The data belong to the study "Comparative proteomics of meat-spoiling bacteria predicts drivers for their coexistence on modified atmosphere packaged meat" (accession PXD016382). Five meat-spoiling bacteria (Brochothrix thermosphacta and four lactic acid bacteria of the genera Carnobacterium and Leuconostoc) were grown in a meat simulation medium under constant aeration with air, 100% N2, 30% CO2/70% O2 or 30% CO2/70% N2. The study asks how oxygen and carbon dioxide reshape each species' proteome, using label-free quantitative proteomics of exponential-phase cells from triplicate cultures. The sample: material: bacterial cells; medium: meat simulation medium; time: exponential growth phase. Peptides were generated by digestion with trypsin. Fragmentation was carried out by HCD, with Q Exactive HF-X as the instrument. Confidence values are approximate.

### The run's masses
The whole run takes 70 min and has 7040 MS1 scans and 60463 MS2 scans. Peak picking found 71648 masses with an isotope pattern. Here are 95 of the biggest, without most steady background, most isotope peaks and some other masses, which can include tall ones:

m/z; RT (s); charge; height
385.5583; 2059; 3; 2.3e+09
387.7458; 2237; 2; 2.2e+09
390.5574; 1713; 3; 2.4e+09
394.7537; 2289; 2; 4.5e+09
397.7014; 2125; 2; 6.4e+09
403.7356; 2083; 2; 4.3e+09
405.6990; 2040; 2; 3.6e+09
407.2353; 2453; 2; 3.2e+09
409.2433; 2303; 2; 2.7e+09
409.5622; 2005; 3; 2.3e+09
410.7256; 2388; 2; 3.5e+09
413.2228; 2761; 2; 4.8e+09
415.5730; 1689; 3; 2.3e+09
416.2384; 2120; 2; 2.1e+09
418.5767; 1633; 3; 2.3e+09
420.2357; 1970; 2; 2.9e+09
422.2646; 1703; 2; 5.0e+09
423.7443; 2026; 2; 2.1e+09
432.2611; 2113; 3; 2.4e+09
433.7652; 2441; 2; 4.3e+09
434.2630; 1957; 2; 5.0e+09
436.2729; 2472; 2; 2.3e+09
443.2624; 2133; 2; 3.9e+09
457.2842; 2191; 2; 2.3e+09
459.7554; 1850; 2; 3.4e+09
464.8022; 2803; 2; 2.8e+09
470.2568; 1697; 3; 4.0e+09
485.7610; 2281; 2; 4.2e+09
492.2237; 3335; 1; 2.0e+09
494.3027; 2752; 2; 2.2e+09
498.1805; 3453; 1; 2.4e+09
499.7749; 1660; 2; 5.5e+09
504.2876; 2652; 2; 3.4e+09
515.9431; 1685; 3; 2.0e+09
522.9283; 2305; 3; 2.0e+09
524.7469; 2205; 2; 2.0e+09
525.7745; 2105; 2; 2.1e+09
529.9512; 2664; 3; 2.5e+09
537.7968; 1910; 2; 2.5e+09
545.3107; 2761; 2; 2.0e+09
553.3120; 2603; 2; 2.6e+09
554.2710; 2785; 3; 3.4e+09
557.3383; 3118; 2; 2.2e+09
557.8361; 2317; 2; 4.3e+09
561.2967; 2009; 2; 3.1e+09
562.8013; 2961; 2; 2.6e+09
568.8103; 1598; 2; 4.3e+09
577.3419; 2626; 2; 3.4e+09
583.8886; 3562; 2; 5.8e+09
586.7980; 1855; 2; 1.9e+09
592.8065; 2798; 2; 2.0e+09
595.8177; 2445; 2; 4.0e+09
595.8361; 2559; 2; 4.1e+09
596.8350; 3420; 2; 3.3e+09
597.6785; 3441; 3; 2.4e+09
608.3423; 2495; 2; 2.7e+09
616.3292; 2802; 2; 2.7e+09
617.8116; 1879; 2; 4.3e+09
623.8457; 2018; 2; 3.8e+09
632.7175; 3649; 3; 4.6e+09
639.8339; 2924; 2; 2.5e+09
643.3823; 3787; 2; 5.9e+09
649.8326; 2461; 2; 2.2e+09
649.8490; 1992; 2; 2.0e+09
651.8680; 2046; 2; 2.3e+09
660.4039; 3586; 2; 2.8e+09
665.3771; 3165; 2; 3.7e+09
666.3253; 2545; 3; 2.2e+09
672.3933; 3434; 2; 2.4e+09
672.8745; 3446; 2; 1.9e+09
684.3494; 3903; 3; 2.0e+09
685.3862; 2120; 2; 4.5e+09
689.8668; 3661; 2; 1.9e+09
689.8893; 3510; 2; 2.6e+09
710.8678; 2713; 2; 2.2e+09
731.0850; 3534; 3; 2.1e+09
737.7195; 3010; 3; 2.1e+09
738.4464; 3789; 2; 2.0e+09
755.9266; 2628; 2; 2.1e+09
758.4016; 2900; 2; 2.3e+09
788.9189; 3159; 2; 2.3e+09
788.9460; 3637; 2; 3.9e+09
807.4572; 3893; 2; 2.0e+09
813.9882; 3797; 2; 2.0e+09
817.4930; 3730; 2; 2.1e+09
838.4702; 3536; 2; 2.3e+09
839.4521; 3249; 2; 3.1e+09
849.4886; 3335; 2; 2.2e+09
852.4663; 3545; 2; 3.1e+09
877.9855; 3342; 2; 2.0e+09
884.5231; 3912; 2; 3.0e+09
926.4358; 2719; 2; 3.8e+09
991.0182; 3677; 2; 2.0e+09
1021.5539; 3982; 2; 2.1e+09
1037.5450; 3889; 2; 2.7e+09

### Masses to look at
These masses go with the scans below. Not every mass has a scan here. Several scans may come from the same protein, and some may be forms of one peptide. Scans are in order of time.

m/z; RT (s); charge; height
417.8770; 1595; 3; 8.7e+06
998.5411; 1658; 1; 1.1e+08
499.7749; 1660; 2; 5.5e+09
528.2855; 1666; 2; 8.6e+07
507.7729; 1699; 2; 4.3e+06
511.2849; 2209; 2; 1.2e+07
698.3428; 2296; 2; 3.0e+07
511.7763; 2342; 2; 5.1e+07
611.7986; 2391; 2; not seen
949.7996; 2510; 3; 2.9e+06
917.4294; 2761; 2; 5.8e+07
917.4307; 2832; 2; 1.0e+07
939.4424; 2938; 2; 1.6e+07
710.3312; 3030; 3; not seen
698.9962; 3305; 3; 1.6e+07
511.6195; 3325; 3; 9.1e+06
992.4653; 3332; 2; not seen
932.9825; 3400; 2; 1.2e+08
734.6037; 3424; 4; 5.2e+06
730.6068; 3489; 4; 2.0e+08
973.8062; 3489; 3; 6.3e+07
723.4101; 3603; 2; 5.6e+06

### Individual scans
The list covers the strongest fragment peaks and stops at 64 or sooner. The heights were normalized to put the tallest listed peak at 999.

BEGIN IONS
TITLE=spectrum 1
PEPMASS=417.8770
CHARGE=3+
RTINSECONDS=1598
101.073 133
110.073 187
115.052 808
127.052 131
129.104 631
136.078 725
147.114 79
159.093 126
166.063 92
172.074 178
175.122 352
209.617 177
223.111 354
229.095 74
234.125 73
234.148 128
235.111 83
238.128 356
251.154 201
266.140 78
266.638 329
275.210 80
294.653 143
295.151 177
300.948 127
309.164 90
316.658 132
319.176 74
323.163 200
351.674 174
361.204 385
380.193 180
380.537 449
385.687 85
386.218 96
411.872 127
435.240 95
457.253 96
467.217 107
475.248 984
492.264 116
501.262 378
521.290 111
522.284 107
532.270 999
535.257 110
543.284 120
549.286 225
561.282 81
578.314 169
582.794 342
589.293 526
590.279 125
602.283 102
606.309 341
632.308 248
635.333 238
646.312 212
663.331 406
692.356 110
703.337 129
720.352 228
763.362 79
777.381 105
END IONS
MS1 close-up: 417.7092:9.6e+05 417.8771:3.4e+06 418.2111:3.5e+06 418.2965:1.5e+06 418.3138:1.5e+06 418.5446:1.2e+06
Matches: no confident match

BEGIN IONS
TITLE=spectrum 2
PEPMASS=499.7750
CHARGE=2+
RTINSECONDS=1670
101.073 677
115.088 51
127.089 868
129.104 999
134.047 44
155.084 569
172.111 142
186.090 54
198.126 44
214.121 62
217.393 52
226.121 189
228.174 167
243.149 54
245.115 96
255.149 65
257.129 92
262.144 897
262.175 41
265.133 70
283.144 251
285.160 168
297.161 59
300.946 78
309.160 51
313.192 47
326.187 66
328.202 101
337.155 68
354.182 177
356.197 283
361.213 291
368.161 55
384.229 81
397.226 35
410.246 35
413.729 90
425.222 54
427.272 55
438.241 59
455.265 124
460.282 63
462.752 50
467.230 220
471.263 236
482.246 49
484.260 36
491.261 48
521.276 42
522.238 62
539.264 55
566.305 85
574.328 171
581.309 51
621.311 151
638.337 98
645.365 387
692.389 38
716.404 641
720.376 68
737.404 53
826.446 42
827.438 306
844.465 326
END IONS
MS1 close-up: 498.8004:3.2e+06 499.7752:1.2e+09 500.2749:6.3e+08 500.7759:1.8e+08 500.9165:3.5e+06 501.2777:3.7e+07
Matches:
1) GPQAANVVKD	secure, 99%
Protein: Cold-shock protein (cspC, A0A1D2KNC0)
Peaks accounted for:
m/z 101.073: imm. Q
m/z 127.089: a2
m/z 134.047: y1
m/z 155.084: b2
m/z 186.090: AN internal
m/z 198.126: PQ-CO internal
m/z 214.121: NV internal
m/z 226.121: PQ internal
m/z 228.174: VK internal
m/z 245.115: y2-NH3
m/z 255.149: a3
m/z 257.129: AAN internal
m/z 262.144: y2
m/z 265.133: b3-H2O
m/z 283.144: b3
m/z 285.160: ANV internal
m/z 297.161: PQA internal
m/z 313.192: NVV internal
m/z 326.187: a4
m/z 337.155: b4-NH3
m/z 354.182: b4
m/z 356.197: AANV internal
m/z 361.213: y3
m/z 384.229: ANVV internal
m/z 397.226: a5
m/z 413.729: y8-H2O 2+
m/z 425.222: b5
m/z 460.282: y4
m/z 462.752: y9-NH3 2+
m/z 471.263: y9 2+
m/z 482.246: PQAAN internal
m/z 491.261: p-NH3 2+
m/z 522.238: b6-NH3
m/z 539.264: b6
m/z 574.328: y5
m/z 581.309: PQAANV internal
m/z 621.311: b7-NH3
m/z 638.337: b7
m/z 645.365: y6
m/z 716.404: y7
m/z 720.376: b8-NH3
m/z 737.404: b8
m/z 826.446: y8-H2O
m/z 827.438: y8-NH3
m/z 844.465: y8

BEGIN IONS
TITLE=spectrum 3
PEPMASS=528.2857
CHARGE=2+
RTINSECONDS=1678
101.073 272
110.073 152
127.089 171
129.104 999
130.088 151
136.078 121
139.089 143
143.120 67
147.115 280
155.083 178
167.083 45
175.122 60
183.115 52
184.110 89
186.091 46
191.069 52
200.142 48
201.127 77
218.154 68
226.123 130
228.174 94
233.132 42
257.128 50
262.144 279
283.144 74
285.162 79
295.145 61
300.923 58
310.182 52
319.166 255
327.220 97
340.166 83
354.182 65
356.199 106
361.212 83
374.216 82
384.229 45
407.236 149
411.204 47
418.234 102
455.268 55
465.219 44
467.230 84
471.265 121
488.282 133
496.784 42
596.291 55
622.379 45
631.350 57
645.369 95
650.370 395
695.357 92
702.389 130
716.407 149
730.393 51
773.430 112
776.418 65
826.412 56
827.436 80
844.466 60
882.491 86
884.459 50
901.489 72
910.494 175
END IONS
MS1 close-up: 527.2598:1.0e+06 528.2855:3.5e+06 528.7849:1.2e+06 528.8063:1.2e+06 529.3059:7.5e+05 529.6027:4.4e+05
Matches:
1) (+57.02)-GPQAANVVKD	outside chance, 30%
2) GPQAANVVKD(+57.02)	outside chance, 20%
3) GPQAANVVK(+57.02)D	outside chance, 15%
Too few site-determining ions to place the modification firmly.
Protein: Cold-shock protein (cspC, A0A1D2KNC0), if the peptide is right
Peaks accounted for under the best match:
m/z 101.073: imm. Q
m/z 184.110: a2
m/z 262.144: y2
m/z 340.166: b3
m/z 361.212: y3
m/z 411.204: b4
m/z 465.219: b5-NH3
m/z 471.265: y9 2+
m/z 596.291: b6
m/z 645.369: y6
m/z 695.357: b7
m/z 716.407: y7
m/z 776.418: b8-H2O
m/z 827.436: y8-NH3
m/z 844.466: y8

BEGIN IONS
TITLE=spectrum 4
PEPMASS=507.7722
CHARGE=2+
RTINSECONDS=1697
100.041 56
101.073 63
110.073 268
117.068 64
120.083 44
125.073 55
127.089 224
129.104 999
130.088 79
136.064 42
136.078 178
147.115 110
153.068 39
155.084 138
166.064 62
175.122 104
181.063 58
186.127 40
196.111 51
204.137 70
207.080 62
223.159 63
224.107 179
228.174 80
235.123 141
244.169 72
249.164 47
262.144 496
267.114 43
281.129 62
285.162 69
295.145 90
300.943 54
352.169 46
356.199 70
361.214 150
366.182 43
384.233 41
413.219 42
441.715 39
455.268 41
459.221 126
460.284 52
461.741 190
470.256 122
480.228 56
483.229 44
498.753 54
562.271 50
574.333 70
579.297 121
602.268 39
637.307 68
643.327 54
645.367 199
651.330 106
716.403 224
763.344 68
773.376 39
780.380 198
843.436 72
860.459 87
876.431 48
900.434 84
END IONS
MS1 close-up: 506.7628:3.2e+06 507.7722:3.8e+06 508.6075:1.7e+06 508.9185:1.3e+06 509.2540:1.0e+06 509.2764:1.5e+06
Matches: no peptide assigned

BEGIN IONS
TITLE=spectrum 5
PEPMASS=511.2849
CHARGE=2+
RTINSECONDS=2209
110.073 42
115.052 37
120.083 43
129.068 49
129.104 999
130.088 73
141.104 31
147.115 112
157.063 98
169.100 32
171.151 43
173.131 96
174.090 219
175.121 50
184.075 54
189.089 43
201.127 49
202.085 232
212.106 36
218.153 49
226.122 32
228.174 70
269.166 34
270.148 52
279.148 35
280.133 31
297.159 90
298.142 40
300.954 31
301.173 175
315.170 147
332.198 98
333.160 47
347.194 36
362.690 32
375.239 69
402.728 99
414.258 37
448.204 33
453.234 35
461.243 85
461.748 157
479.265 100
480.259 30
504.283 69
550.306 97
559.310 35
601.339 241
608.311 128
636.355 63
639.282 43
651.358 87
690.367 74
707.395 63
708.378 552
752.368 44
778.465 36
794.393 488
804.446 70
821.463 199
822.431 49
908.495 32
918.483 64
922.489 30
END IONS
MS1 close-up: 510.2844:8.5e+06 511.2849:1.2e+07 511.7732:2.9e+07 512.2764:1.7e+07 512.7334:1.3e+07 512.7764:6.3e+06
Matches:
1) VKWFNAEK	secure, 98%
Protein: Cold-shock protein (cspC, A0A1D2KNC0)
Peaks accounted for:
m/z 120.083: imm. F
m/z 129.104: y1-H2O
m/z 130.088: y1-NH3
m/z 147.115: y1
m/z 228.174: b2
m/z 333.160: FNA internal
m/z 347.194: y3
m/z 414.258: b3
m/z 448.204: WFN internal
m/z 453.234: y7-NH3 2+
m/z 461.243: y4
m/z 461.748: y7 2+
m/z 608.311: y5
m/z 794.393: y6
m/z 922.489: y7
Likely co-fragmented peptide: NSLGTAFNAK/2 at m/z 511.77, with b2 202.085, y2 218.153, b3 315.170, y3 332.198, y4 479.265, y5 550.306, y6 651.358, y7 708.378, y8 821.463, y9 908.495

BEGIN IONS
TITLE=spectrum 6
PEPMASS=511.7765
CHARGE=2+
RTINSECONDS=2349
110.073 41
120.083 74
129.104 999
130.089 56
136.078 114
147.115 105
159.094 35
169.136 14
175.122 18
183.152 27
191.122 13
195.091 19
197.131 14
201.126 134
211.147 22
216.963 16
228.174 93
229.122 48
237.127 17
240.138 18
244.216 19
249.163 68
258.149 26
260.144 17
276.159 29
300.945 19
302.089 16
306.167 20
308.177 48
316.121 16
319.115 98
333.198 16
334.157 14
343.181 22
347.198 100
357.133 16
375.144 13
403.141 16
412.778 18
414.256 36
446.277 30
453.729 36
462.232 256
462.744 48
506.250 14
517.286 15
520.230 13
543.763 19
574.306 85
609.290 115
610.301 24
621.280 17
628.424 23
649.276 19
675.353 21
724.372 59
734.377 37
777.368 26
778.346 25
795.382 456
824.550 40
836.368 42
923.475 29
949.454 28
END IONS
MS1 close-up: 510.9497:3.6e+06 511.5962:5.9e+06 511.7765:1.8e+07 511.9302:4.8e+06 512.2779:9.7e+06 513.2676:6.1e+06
Compared with scan 5, this peptide measures about 0.98 Da heavier. The peaks in common include that scan's b2, b3, y1 and y3. Moved by the same mass: scan 5's y6 to 795.382, y7 to 923.475.
Matches:
1) VKWFN(+0.98)AEK	secure, 98%
Protein: Cold-shock protein (cspC, A0A1D2KNC0)
Peaks accounted for:
m/z 120.083: imm. F
m/z 129.104: y1-H2O
m/z 130.089: y1-NH3
m/z 147.115: y1
m/z 159.094: imm. W
m/z 211.147: b2-NH3
m/z 228.174: b2
m/z 258.149: y2-H2O
m/z 276.159: y2
m/z 316.121: N(+0.98)AE internal
m/z 347.198: y3
m/z 414.256: b3
m/z 453.729: y7-NH3 2+
m/z 520.230: WFN(+0.98)A internal
m/z 777.368: y6-H2O
m/z 778.346: y6-NH3
m/z 795.382: y6
m/z 923.475: y7

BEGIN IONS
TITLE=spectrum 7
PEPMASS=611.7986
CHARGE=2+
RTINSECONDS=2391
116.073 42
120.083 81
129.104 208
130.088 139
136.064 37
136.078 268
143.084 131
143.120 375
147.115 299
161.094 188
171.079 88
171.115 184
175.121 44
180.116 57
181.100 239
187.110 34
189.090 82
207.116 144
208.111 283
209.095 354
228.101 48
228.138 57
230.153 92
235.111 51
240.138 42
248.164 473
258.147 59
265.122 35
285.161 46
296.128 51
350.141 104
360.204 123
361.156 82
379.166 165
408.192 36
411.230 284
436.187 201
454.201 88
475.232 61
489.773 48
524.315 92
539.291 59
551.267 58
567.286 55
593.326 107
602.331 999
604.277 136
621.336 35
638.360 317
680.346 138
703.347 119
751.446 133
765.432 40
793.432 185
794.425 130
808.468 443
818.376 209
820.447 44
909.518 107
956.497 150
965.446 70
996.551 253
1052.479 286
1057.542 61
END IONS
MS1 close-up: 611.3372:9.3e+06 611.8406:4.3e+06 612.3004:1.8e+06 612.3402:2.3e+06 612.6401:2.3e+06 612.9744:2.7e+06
Matches:
1) AVSFDVEDGQR	secure, 99%
Protein: Cold-shock protein (cspC, A0A1D2KNC0)
Peaks accounted for:
m/z 120.083: imm. F
m/z 143.120: a2
m/z 171.115: b2
m/z 175.121: y1
m/z 230.153: a3
m/z 240.138: b3-H2O
m/z 258.147: b3
m/z 360.204: y3
m/z 475.232: y4
m/z 604.277: y5
m/z 703.347: y6
m/z 818.376: y7
m/z 965.446: y8
m/z 1052.479: y9

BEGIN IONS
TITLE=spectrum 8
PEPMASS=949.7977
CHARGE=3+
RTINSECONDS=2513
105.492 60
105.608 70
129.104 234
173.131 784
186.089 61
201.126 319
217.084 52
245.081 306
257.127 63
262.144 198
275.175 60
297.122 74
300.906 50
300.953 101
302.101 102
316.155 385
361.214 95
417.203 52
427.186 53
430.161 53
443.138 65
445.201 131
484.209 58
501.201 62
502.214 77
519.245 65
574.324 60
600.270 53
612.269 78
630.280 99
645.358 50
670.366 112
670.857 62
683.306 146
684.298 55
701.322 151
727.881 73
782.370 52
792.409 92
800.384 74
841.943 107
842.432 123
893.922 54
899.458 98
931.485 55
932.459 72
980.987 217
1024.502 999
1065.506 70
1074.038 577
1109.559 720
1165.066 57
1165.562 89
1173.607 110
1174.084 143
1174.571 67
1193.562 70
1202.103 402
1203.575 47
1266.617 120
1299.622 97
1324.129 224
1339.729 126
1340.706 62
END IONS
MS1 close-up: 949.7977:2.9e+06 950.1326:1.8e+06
Matches: unknown

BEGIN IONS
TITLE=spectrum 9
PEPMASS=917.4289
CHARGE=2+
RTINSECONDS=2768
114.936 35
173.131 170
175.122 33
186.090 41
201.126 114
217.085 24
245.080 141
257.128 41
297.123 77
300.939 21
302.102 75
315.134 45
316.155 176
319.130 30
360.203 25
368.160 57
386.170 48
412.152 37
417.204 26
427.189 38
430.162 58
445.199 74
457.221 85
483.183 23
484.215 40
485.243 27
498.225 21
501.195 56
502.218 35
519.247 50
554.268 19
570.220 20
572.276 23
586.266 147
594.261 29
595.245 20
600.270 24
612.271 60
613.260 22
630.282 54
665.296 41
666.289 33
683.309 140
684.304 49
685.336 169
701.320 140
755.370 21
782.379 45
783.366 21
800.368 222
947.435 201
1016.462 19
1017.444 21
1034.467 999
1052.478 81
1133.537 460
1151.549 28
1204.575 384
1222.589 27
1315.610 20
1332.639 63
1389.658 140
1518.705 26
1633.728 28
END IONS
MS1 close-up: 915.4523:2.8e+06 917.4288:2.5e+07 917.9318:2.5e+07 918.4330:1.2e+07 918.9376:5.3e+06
Matches: unknown

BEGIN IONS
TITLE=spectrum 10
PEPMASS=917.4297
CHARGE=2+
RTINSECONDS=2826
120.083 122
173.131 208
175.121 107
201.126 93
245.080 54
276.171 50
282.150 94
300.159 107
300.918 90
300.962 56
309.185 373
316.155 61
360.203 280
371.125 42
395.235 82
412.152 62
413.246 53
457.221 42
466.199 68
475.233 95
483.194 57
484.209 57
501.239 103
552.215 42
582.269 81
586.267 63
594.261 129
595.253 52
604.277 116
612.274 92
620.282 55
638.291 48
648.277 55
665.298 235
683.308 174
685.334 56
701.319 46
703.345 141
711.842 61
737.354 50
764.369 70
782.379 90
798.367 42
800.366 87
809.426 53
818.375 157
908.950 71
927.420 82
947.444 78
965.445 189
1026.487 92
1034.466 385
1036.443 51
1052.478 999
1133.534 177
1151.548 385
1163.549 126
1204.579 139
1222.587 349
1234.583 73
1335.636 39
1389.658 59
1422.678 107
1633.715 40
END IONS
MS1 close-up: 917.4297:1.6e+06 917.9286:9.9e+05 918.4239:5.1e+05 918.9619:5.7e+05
Relative to scan 7, the neutral mass is about 611.26 Da heavier. Recurring here: that scan's y1, y3, y4, y5, y6, y7, y8 and y9. Moved by the same mass: scan 7's b2 to 782.379 (b8 here).
Matches:
1) SLDE(-18.01)GQAVSFDVEDGQR	favoured, 70%
2) SLD(-18.01)EGQAVSFDVEDGQR	outside chance, 5%
Too few site-determining ions to place the modification firmly.
Protein: Cold-shock protein (cspC, A0A1D2KNC0), if the peptide is right
Peaks accounted for under the best match:
m/z 120.083: imm. F
m/z 173.131: a2
m/z 175.121: y1
m/z 201.126: b2
m/z 245.080: ED internal
m/z 316.155: b3
m/z 360.203: y3
m/z 412.152: DE(-18.01)GQ internal
m/z 457.221: y4-H2O
m/z 466.199: b5-H2O
m/z 475.233: y4
m/z 484.209: b5
m/z 586.267: y5-H2O
m/z 594.261: b6-H2O
m/z 604.277: y5
m/z 612.274: b6
m/z 665.298: b7-H2O
m/z 683.308: b7
m/z 685.334: y6-H2O
m/z 703.345: y6
m/z 764.369: b8-H2O
m/z 782.379: b8
m/z 800.366: y7-H2O
m/z 818.375: y7
m/z 965.445: y8
m/z 1034.466: y9-H2O
m/z 1052.478: y9
m/z 1133.534: y10-H2O
m/z 1151.548: y10
m/z 1204.579: y11-H2O
m/z 1222.587: y11
m/z 1389.658: y13-H2O

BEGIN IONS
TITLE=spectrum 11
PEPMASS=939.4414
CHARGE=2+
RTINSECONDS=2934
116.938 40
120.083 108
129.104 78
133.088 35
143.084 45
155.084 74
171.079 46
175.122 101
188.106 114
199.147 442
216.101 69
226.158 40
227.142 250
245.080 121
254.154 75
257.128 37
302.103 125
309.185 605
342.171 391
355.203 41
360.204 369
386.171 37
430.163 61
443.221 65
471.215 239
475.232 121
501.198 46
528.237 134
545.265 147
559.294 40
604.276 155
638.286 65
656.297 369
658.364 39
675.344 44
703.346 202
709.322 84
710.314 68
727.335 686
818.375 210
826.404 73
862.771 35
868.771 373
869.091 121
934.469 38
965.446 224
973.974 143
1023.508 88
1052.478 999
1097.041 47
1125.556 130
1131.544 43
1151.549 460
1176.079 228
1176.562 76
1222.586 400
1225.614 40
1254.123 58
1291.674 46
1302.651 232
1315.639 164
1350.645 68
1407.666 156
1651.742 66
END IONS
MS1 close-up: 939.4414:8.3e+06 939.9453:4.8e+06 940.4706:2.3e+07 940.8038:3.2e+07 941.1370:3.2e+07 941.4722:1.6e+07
Compared with scan 7, the neutral mass is about 655.29 Da heavier. The peaks in common include that scan's y1, y3, y4, y5, y6, y7, y8 and y9. Shifted by that mass: that scan's b2 to 826.404 (b8 here).
Matches:
1) (+26.02)-SLDEGQAVSFDVEDGQR	probable, 85%
Protein: Cold-shock protein (cspC, A0A1D2KNC0)
Peaks accounted for:
m/z 120.083: imm. F
m/z 175.122: y1
m/z 199.147: a2
m/z 227.142: b2
m/z 245.080: DE internal
m/z 257.128: GQA internal
m/z 302.103: DEG internal
m/z 342.171: b3
m/z 360.204: y3
m/z 386.171: EGQA internal
m/z 430.163: DEGQ internal
m/z 443.221: a4
m/z 471.215: b4
m/z 475.232: y4
m/z 528.237: b5
m/z 604.276: y5
m/z 638.286: b6-H2O
m/z 656.297: b6
m/z 703.346: y6
m/z 709.322: b7-H2O
m/z 710.314: b7-NH3
m/z 727.335: b7
m/z 818.375: y7
m/z 826.404: b8
m/z 965.446: y8
m/z 1052.478: y9
m/z 1151.549: y10
m/z 1222.586: y11
m/z 1350.645: y12
m/z 1407.666: y13
m/z 1651.742: y15

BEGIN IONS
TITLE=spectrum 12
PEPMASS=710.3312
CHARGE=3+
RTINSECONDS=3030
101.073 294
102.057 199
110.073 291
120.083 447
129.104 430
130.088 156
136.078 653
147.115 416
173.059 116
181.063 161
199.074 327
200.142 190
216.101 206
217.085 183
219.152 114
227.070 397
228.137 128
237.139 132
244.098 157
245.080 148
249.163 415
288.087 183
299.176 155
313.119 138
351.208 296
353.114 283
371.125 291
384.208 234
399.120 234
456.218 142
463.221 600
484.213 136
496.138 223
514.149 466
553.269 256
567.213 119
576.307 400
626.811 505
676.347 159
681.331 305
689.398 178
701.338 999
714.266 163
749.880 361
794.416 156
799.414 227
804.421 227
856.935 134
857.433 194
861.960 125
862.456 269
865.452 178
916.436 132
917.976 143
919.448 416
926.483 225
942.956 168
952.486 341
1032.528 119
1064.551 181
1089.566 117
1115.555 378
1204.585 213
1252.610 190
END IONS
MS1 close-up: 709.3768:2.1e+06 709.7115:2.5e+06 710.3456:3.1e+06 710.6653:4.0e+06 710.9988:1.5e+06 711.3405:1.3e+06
Matches:
1) EDGDDVFVH(+15.99)FSAIQSDGFK	outside chance, 35%
Protein: Cold-shock protein (cspC, A0A1D2KNC0), if the peptide is right
Peaks accounted for:
m/z 101.073: imm. Q
m/z 102.057: a1
m/z 110.073: imm. H
m/z 120.083: imm. F
m/z 129.104: y1-H2O
m/z 130.088: y1-NH3
m/z 147.115: y1
m/z 217.085: a2
m/z 227.070: b2-H2O
m/z 245.080: b2
m/z 288.087: DGD internal
m/z 351.208: y3
m/z 399.120: b4-H2O
m/z 514.149: b5-H2O
m/z 553.269: y5
m/z 626.811: y11 2+
m/z 676.347: y12 2+
m/z 681.331: y6
m/z 749.880: y13 2+
m/z 794.416: y7
m/z 799.414: y14 2+
m/z 856.935: y15 2+
m/z 857.433: y15 2+ M+1
m/z 865.452: y8
m/z 942.956: y17 2+
m/z 952.486: y9
m/z 1252.610: y11

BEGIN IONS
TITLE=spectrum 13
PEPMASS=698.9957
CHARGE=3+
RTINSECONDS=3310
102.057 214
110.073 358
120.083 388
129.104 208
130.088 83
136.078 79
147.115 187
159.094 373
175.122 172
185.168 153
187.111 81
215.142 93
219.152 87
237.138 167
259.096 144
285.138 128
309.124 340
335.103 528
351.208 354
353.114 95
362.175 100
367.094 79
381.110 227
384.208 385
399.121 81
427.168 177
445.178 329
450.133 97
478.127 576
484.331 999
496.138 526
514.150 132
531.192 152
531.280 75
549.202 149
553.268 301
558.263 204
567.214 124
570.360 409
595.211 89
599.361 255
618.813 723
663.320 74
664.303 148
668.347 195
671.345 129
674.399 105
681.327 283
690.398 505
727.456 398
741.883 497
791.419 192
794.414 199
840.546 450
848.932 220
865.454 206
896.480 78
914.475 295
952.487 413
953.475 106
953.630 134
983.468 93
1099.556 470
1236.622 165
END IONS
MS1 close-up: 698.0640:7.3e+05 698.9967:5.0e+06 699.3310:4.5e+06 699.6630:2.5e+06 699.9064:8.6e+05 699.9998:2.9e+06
Matches:
1) EDGD(-18.01)DVFVHFSAIQSDGFK	uncertain, 40%
2) ED(-18.01)GDDVFVHFSAIQSDGFK	uncertain, 40%
3) E(-18.01)DGDDVFVHFSAIQSDGFK	outside chance, 10%
Too few site-determining ions to place the modification firmly.
Protein: Cold-shock protein (cspC, A0A1D2KNC0)
Peaks accounted for under the best match:
m/z 102.057: a1
m/z 110.073: imm. H
m/z 120.083: imm. F
m/z 129.104: y1-H2O
m/z 130.088: y1-NH3
m/z 147.115: y1
m/z 237.138: VH internal
m/z 285.138: HF internal
m/z 351.208: y3
m/z 362.175: DVF internal
m/z 381.110: b4-H2O
m/z 384.208: FVH internal
m/z 399.121: b4
m/z 496.138: b5-H2O
m/z 514.150: b5
m/z 531.280: FVHF internal
m/z 553.268: y5
m/z 595.211: b6-H2O
m/z 618.813: y11 2+
m/z 663.320: y6-H2O
m/z 664.303: y6-NH3
m/z 668.347: y12 2+
m/z 681.327: y6
m/z 741.883: y13 2+
m/z 791.419: y14 2+
m/z 794.414: y7
m/z 848.932: y15 2+
m/z 865.454: y8
m/z 952.487: y9
m/z 983.468: y18 2+
m/z 1099.556: y10
m/z 1236.622: y11

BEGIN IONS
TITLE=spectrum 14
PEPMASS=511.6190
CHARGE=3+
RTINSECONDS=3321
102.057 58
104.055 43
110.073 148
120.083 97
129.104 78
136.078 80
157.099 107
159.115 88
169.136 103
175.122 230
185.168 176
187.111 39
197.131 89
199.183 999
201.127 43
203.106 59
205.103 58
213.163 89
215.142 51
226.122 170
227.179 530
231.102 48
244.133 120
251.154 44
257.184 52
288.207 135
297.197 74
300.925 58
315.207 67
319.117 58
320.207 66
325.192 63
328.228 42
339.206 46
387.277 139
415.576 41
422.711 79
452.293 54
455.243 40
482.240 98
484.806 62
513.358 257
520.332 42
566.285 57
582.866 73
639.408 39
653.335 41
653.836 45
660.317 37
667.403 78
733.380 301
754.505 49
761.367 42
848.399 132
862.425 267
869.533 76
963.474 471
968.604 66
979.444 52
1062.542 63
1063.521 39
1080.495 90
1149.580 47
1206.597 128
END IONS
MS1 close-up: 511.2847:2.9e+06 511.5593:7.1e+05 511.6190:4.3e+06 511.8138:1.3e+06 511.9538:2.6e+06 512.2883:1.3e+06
Matches:
1) ILLLTMSTFDNHK	secure, 99%
Protein: Endonuclease GajA/Old nuclease/RecF-like AAA domain-containing protein (CNY62_01350, A0A1D2LT89)
Peaks accounted for:
m/z 104.055: imm. M
m/z 110.073: imm. H
m/z 120.083: imm. F
m/z 129.104: y1-H2O
m/z 199.183: a2
m/z 227.179: b2
m/z 328.228: LLT internal
m/z 653.836: y11 2+
m/z 660.317: y5
m/z 761.367: y6
m/z 848.399: y7
m/z 979.444: y8
m/z 1080.495: y9

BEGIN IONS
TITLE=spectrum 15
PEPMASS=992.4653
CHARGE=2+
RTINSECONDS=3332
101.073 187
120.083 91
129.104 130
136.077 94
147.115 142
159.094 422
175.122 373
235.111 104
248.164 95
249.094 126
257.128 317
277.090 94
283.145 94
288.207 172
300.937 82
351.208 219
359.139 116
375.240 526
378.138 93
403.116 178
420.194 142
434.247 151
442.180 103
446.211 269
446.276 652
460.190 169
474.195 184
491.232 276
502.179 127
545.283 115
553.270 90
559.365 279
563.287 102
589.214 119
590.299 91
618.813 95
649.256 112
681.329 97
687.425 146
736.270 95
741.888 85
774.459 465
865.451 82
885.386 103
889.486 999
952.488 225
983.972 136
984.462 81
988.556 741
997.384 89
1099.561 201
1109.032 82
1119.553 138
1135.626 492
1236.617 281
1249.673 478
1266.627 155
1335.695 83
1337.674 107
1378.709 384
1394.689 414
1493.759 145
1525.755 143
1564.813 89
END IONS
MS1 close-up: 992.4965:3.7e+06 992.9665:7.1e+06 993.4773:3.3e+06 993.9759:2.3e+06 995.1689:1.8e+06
Matches:
1) DGDDVFVHFSAIQSDGFK	probable, 90%
Protein: Cold-shock protein (cspC, A0A1D2KNC0)
Peaks accounted for:
m/z 101.073: imm. Q
m/z 120.083: imm. F
m/z 129.104: y1-H2O
m/z 147.115: y1
m/z 351.208: y3
m/z 403.116: b4
m/z 553.270: y5
m/z 618.813: y11 2+
m/z 649.256: b6
m/z 681.329: y6
m/z 741.888: y13 2+
m/z 865.451: y8
m/z 885.386: b8
m/z 952.488: y9
m/z 1099.561: y10
m/z 1236.617: y11
m/z 1335.695: y12
m/z 1564.813: y14-NH3

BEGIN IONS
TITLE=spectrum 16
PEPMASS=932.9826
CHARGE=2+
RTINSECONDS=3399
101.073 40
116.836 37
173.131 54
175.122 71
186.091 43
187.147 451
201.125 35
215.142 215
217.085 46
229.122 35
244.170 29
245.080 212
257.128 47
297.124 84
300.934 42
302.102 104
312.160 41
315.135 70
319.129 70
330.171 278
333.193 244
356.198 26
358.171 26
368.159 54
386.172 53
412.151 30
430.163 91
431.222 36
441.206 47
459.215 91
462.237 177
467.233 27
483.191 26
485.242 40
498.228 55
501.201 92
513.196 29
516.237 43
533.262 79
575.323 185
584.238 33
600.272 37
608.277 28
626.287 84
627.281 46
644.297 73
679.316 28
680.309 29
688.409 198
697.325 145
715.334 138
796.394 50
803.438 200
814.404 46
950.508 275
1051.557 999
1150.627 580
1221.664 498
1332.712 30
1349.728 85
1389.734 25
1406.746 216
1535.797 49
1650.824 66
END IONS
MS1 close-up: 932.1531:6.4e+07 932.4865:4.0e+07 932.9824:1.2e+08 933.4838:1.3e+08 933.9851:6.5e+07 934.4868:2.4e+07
Matches:
1) TLDEGQAVTFDIIEGTR	secure, 99%
Protein: a variant or close relative of Cold-shock protein (cspC, A0A1D2KNC0)
Peaks accounted for:
m/z 101.073: imm. Q
m/z 173.131: VT-CO internal
m/z 175.122: y1
m/z 186.091: GQ internal
m/z 187.147: a2
m/z 201.125: VT internal
m/z 215.142: b2
m/z 217.085: DE-CO internal
m/z 229.122: LD internal
m/z 245.080: DE internal
m/z 257.128: GQA internal
m/z 297.124: EGQ-H2O internal
m/z 302.102: DEG internal
m/z 312.160: b3-H2O
m/z 315.135: EGQ internal
m/z 330.171: b3
m/z 333.193: y3
m/z 356.198: GQAV internal
m/z 386.172: EGQA internal
m/z 430.163: DEGQ internal
m/z 431.222: a4
m/z 441.206: b4-H2O
m/z 459.215: b4
m/z 462.237: y4
m/z 498.228: b5-H2O
m/z 516.237: b5
m/z 575.323: y5
m/z 626.287: b6-H2O
m/z 644.297: b6
m/z 688.409: y6
m/z 697.325: b7-H2O
m/z 715.334: b7
m/z 796.394: b8-H2O
m/z 803.438: y7
m/z 814.404: b8
m/z 950.508: y8
m/z 1051.557: y9
m/z 1150.627: y10
m/z 1221.664: y11
m/z 1349.728: y12
m/z 1406.746: y13
m/z 1535.797: y14
m/z 1650.824: y15

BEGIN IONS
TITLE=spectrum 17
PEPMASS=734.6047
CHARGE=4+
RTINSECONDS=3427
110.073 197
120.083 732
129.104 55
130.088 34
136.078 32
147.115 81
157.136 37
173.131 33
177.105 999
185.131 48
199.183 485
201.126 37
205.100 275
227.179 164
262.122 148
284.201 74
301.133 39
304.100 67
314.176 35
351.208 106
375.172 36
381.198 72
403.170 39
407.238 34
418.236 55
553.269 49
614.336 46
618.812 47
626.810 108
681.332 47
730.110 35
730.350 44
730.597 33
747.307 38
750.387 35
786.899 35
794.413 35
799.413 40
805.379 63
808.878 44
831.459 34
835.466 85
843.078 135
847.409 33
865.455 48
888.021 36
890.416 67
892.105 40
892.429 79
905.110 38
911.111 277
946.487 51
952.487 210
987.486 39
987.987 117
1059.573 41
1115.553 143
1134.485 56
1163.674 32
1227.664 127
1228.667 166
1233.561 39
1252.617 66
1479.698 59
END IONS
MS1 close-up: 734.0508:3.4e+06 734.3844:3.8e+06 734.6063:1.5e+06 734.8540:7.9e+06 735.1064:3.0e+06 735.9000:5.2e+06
Matches:
1) GFGFIEREDGDDVFVH(+15.99)FSAIQSDGFK	uncertain, 40%
Protein: Cold-shock protein (cspC, A0A1D2KNC0), if the peptide is right
Peaks accounted for:
m/z 110.073: imm. H
m/z 120.083: imm. F
m/z 129.104: y1-H2O
m/z 130.088: y1-NH3
m/z 147.115: y1
m/z 157.136: AI-CO internal
m/z 177.105: a2
m/z 185.131: AI internal
m/z 205.100: b2
m/z 262.122: b3
m/z 301.133: H(+15.99)F internal
m/z 351.208: y3
m/z 553.269: y5
m/z 626.810: y11 2+
m/z 681.332: y6
m/z 730.350: p-NH3 4+
m/z 730.597: p-NH3 4+ M+1
m/z 794.413: y7
m/z 799.413: y14 2+
m/z 805.379: y21 3+
m/z 843.078: y22 3+
m/z 865.455: y8
m/z 892.105: y23 3+
m/z 911.111: y24 3+
m/z 952.487: y9
m/z 1252.617: y11

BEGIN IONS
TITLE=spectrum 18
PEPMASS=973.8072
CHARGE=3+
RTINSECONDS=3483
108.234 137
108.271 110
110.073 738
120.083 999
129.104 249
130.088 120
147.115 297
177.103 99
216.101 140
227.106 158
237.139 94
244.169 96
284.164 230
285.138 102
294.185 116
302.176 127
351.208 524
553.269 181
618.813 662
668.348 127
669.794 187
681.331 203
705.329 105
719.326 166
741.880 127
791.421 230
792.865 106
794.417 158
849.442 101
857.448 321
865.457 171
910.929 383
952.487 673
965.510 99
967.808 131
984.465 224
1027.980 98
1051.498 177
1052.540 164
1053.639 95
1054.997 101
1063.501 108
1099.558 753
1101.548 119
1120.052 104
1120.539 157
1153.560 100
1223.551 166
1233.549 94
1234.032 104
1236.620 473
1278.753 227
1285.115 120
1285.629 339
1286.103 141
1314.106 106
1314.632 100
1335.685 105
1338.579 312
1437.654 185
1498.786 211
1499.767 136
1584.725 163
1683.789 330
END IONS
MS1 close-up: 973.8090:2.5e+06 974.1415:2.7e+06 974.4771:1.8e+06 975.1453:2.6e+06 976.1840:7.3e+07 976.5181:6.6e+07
Against scan 15, the neutral mass is about 935.48 Da heavier. The peaks in common include that scan's y6, y8, y9, y10, y11, y11 2+, y12 and y13 2+. Moved by the same mass: that scan's b4 to 1338.579 (b12 here), b6 to 1584.725 (b14 here).
Matches:
1) GFGFIEREDGDDVFVHFSAIQSDGFK	secure, 99%
Protein: Cold-shock protein (cspC, A0A1D2KNC0)
Peaks accounted for:
m/z 110.073: imm. H
m/z 120.083: imm. F
m/z 129.104: y1-H2O
m/z 130.088: y1-NH3
m/z 147.115: y1
m/z 177.103: a2
m/z 216.101: QS internal
m/z 237.139: VH internal
m/z 285.138: HF internal
m/z 294.185: y2
m/z 351.208: y3
m/z 553.269: y5
m/z 618.813: y11 2+
m/z 668.348: y12 2+
m/z 669.794: b12 2+
m/z 681.331: y6
m/z 719.326: b13 2+
m/z 741.880: y13 2+
m/z 791.421: y14 2+
m/z 792.865: b14 2+
m/z 794.417: y7
m/z 865.457: y8
m/z 910.929: b16 2+
m/z 952.487: y9
m/z 967.808: p-H2O 3+
m/z 984.465: b17 2+
m/z 1027.980: b18 2+
m/z 1051.498: b9
m/z 1063.501: b19 2+
m/z 1099.558: y10
m/z 1120.052: b20 2+
m/z 1223.551: b11
m/z 1236.620: y11
m/z 1285.115: b23 2+
m/z 1335.685: y12
m/z 1338.579: b12
m/z 1437.654: b13
m/z 1584.725: b14
m/z 1683.789: b15

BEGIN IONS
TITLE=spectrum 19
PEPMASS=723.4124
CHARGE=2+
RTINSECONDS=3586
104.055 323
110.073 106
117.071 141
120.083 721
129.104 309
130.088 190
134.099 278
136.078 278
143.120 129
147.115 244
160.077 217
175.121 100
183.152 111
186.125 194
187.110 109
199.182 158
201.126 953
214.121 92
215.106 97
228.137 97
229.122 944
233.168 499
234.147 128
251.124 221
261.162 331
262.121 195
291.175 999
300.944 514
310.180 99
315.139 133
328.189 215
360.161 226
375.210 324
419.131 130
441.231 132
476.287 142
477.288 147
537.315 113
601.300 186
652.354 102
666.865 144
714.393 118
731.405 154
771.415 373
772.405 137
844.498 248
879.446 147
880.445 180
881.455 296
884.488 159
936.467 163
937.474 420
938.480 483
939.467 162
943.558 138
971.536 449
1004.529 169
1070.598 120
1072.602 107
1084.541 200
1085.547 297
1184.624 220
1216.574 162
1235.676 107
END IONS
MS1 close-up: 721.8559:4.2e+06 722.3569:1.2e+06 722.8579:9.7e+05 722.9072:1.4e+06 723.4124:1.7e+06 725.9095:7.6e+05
Matches:
1) IFNVSLGISGFYK as its M+1 isotope	secure, 99%
Protein: Endonuclease GajA/Old nuclease/RecF-like AAA domain-containing protein (CNY62_01350, A0A1D2LT89)
Peaks accounted for:
m/z 120.083: imm. F
m/z 129.104: y1-H2O
m/z 130.088: y1-NH3
m/z 136.078: imm. Y
m/z 147.115: y1
m/z 233.168: a2
m/z 261.162: b2
m/z 310.180: y2
m/z 375.210: b3
m/z 601.300: y5
m/z 714.393: y6
m/z 731.405: b7
m/z 771.415: y7
m/z 844.498: b8
m/z 884.488: y8
m/z 971.536: y9
m/z 1070.598: y10
m/z 1184.624: y11

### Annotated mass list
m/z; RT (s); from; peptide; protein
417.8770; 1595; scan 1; unknown; -
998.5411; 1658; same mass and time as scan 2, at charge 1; GPQAANVVKD; cspC
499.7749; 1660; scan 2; GPQAANVVKD; cspC
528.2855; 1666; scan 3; (+57.02)-GPQAANVVKD (only a guess); cspC, if the peptide is right
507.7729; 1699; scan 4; unknown; -
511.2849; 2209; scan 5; VKWFNAEK; cspC
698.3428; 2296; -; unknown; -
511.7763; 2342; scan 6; VKWFN(+0.98)AEK; cspC
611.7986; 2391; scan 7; AVSFDVEDGQR; cspC
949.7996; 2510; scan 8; unknown; -
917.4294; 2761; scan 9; unknown; -
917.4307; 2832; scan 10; SLDE(-18.01)GQAVSFDVEDGQR (uncertain); cspC, if the peptide is right
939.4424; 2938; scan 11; (+26.02)-SLDEGQAVSFDVEDGQR; cspC
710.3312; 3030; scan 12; EDGDDVFVH(+15.99)FSAIQSDGFK (only a guess); cspC, if the peptide is right
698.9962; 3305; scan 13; EDGD(-18.01)DVFVHFSAIQSDGFK (site uncertain); cspC
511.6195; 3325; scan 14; ILLLTMSTFDNHK; Endonuclease GajA/Old nuclease/RecF-like AAA domain-containing protein (A0A1D2LT89)
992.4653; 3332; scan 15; DGDDVFVHFSAIQSDGFK; cspC
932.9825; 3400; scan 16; TLDEGQAVTFDIIEGTR; a variant or close relative of cspC
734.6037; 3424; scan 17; GFGFIEREDGDDVFVH(+15.99)FSAIQSDGFK (only a guess); cspC, if the peptide is right
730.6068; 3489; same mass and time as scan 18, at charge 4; GFGFIEREDGDDVFVHFSAIQSDGFK; cspC
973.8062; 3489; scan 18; GFGFIEREDGDDVFVHFSAIQSDGFK; cspC
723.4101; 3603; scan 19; IFNVSLGISGFYK as its M+1 isotope; Endonuclease GajA/Old nuclease/RecF-like AAA domain-containing protein (A0A1D2LT89)

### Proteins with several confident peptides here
- Scans 2, 5, 6, 7, 11, 13, 15, 16 and 18: 8 peptides of Cold-shock protein (cspC, A0A1D2KNC0) or of its close relatives. Scans 3, 10, 12 and 17 may belong here too.
- Scans 14 and 19: 2 peptides of Endonuclease GajA/Old nuclease/RecF-like AAA domain-containing protein (CNY62_01350, A0A1D2LT89). These scans cover residues 220-232 and 442-454 of its 490 residues.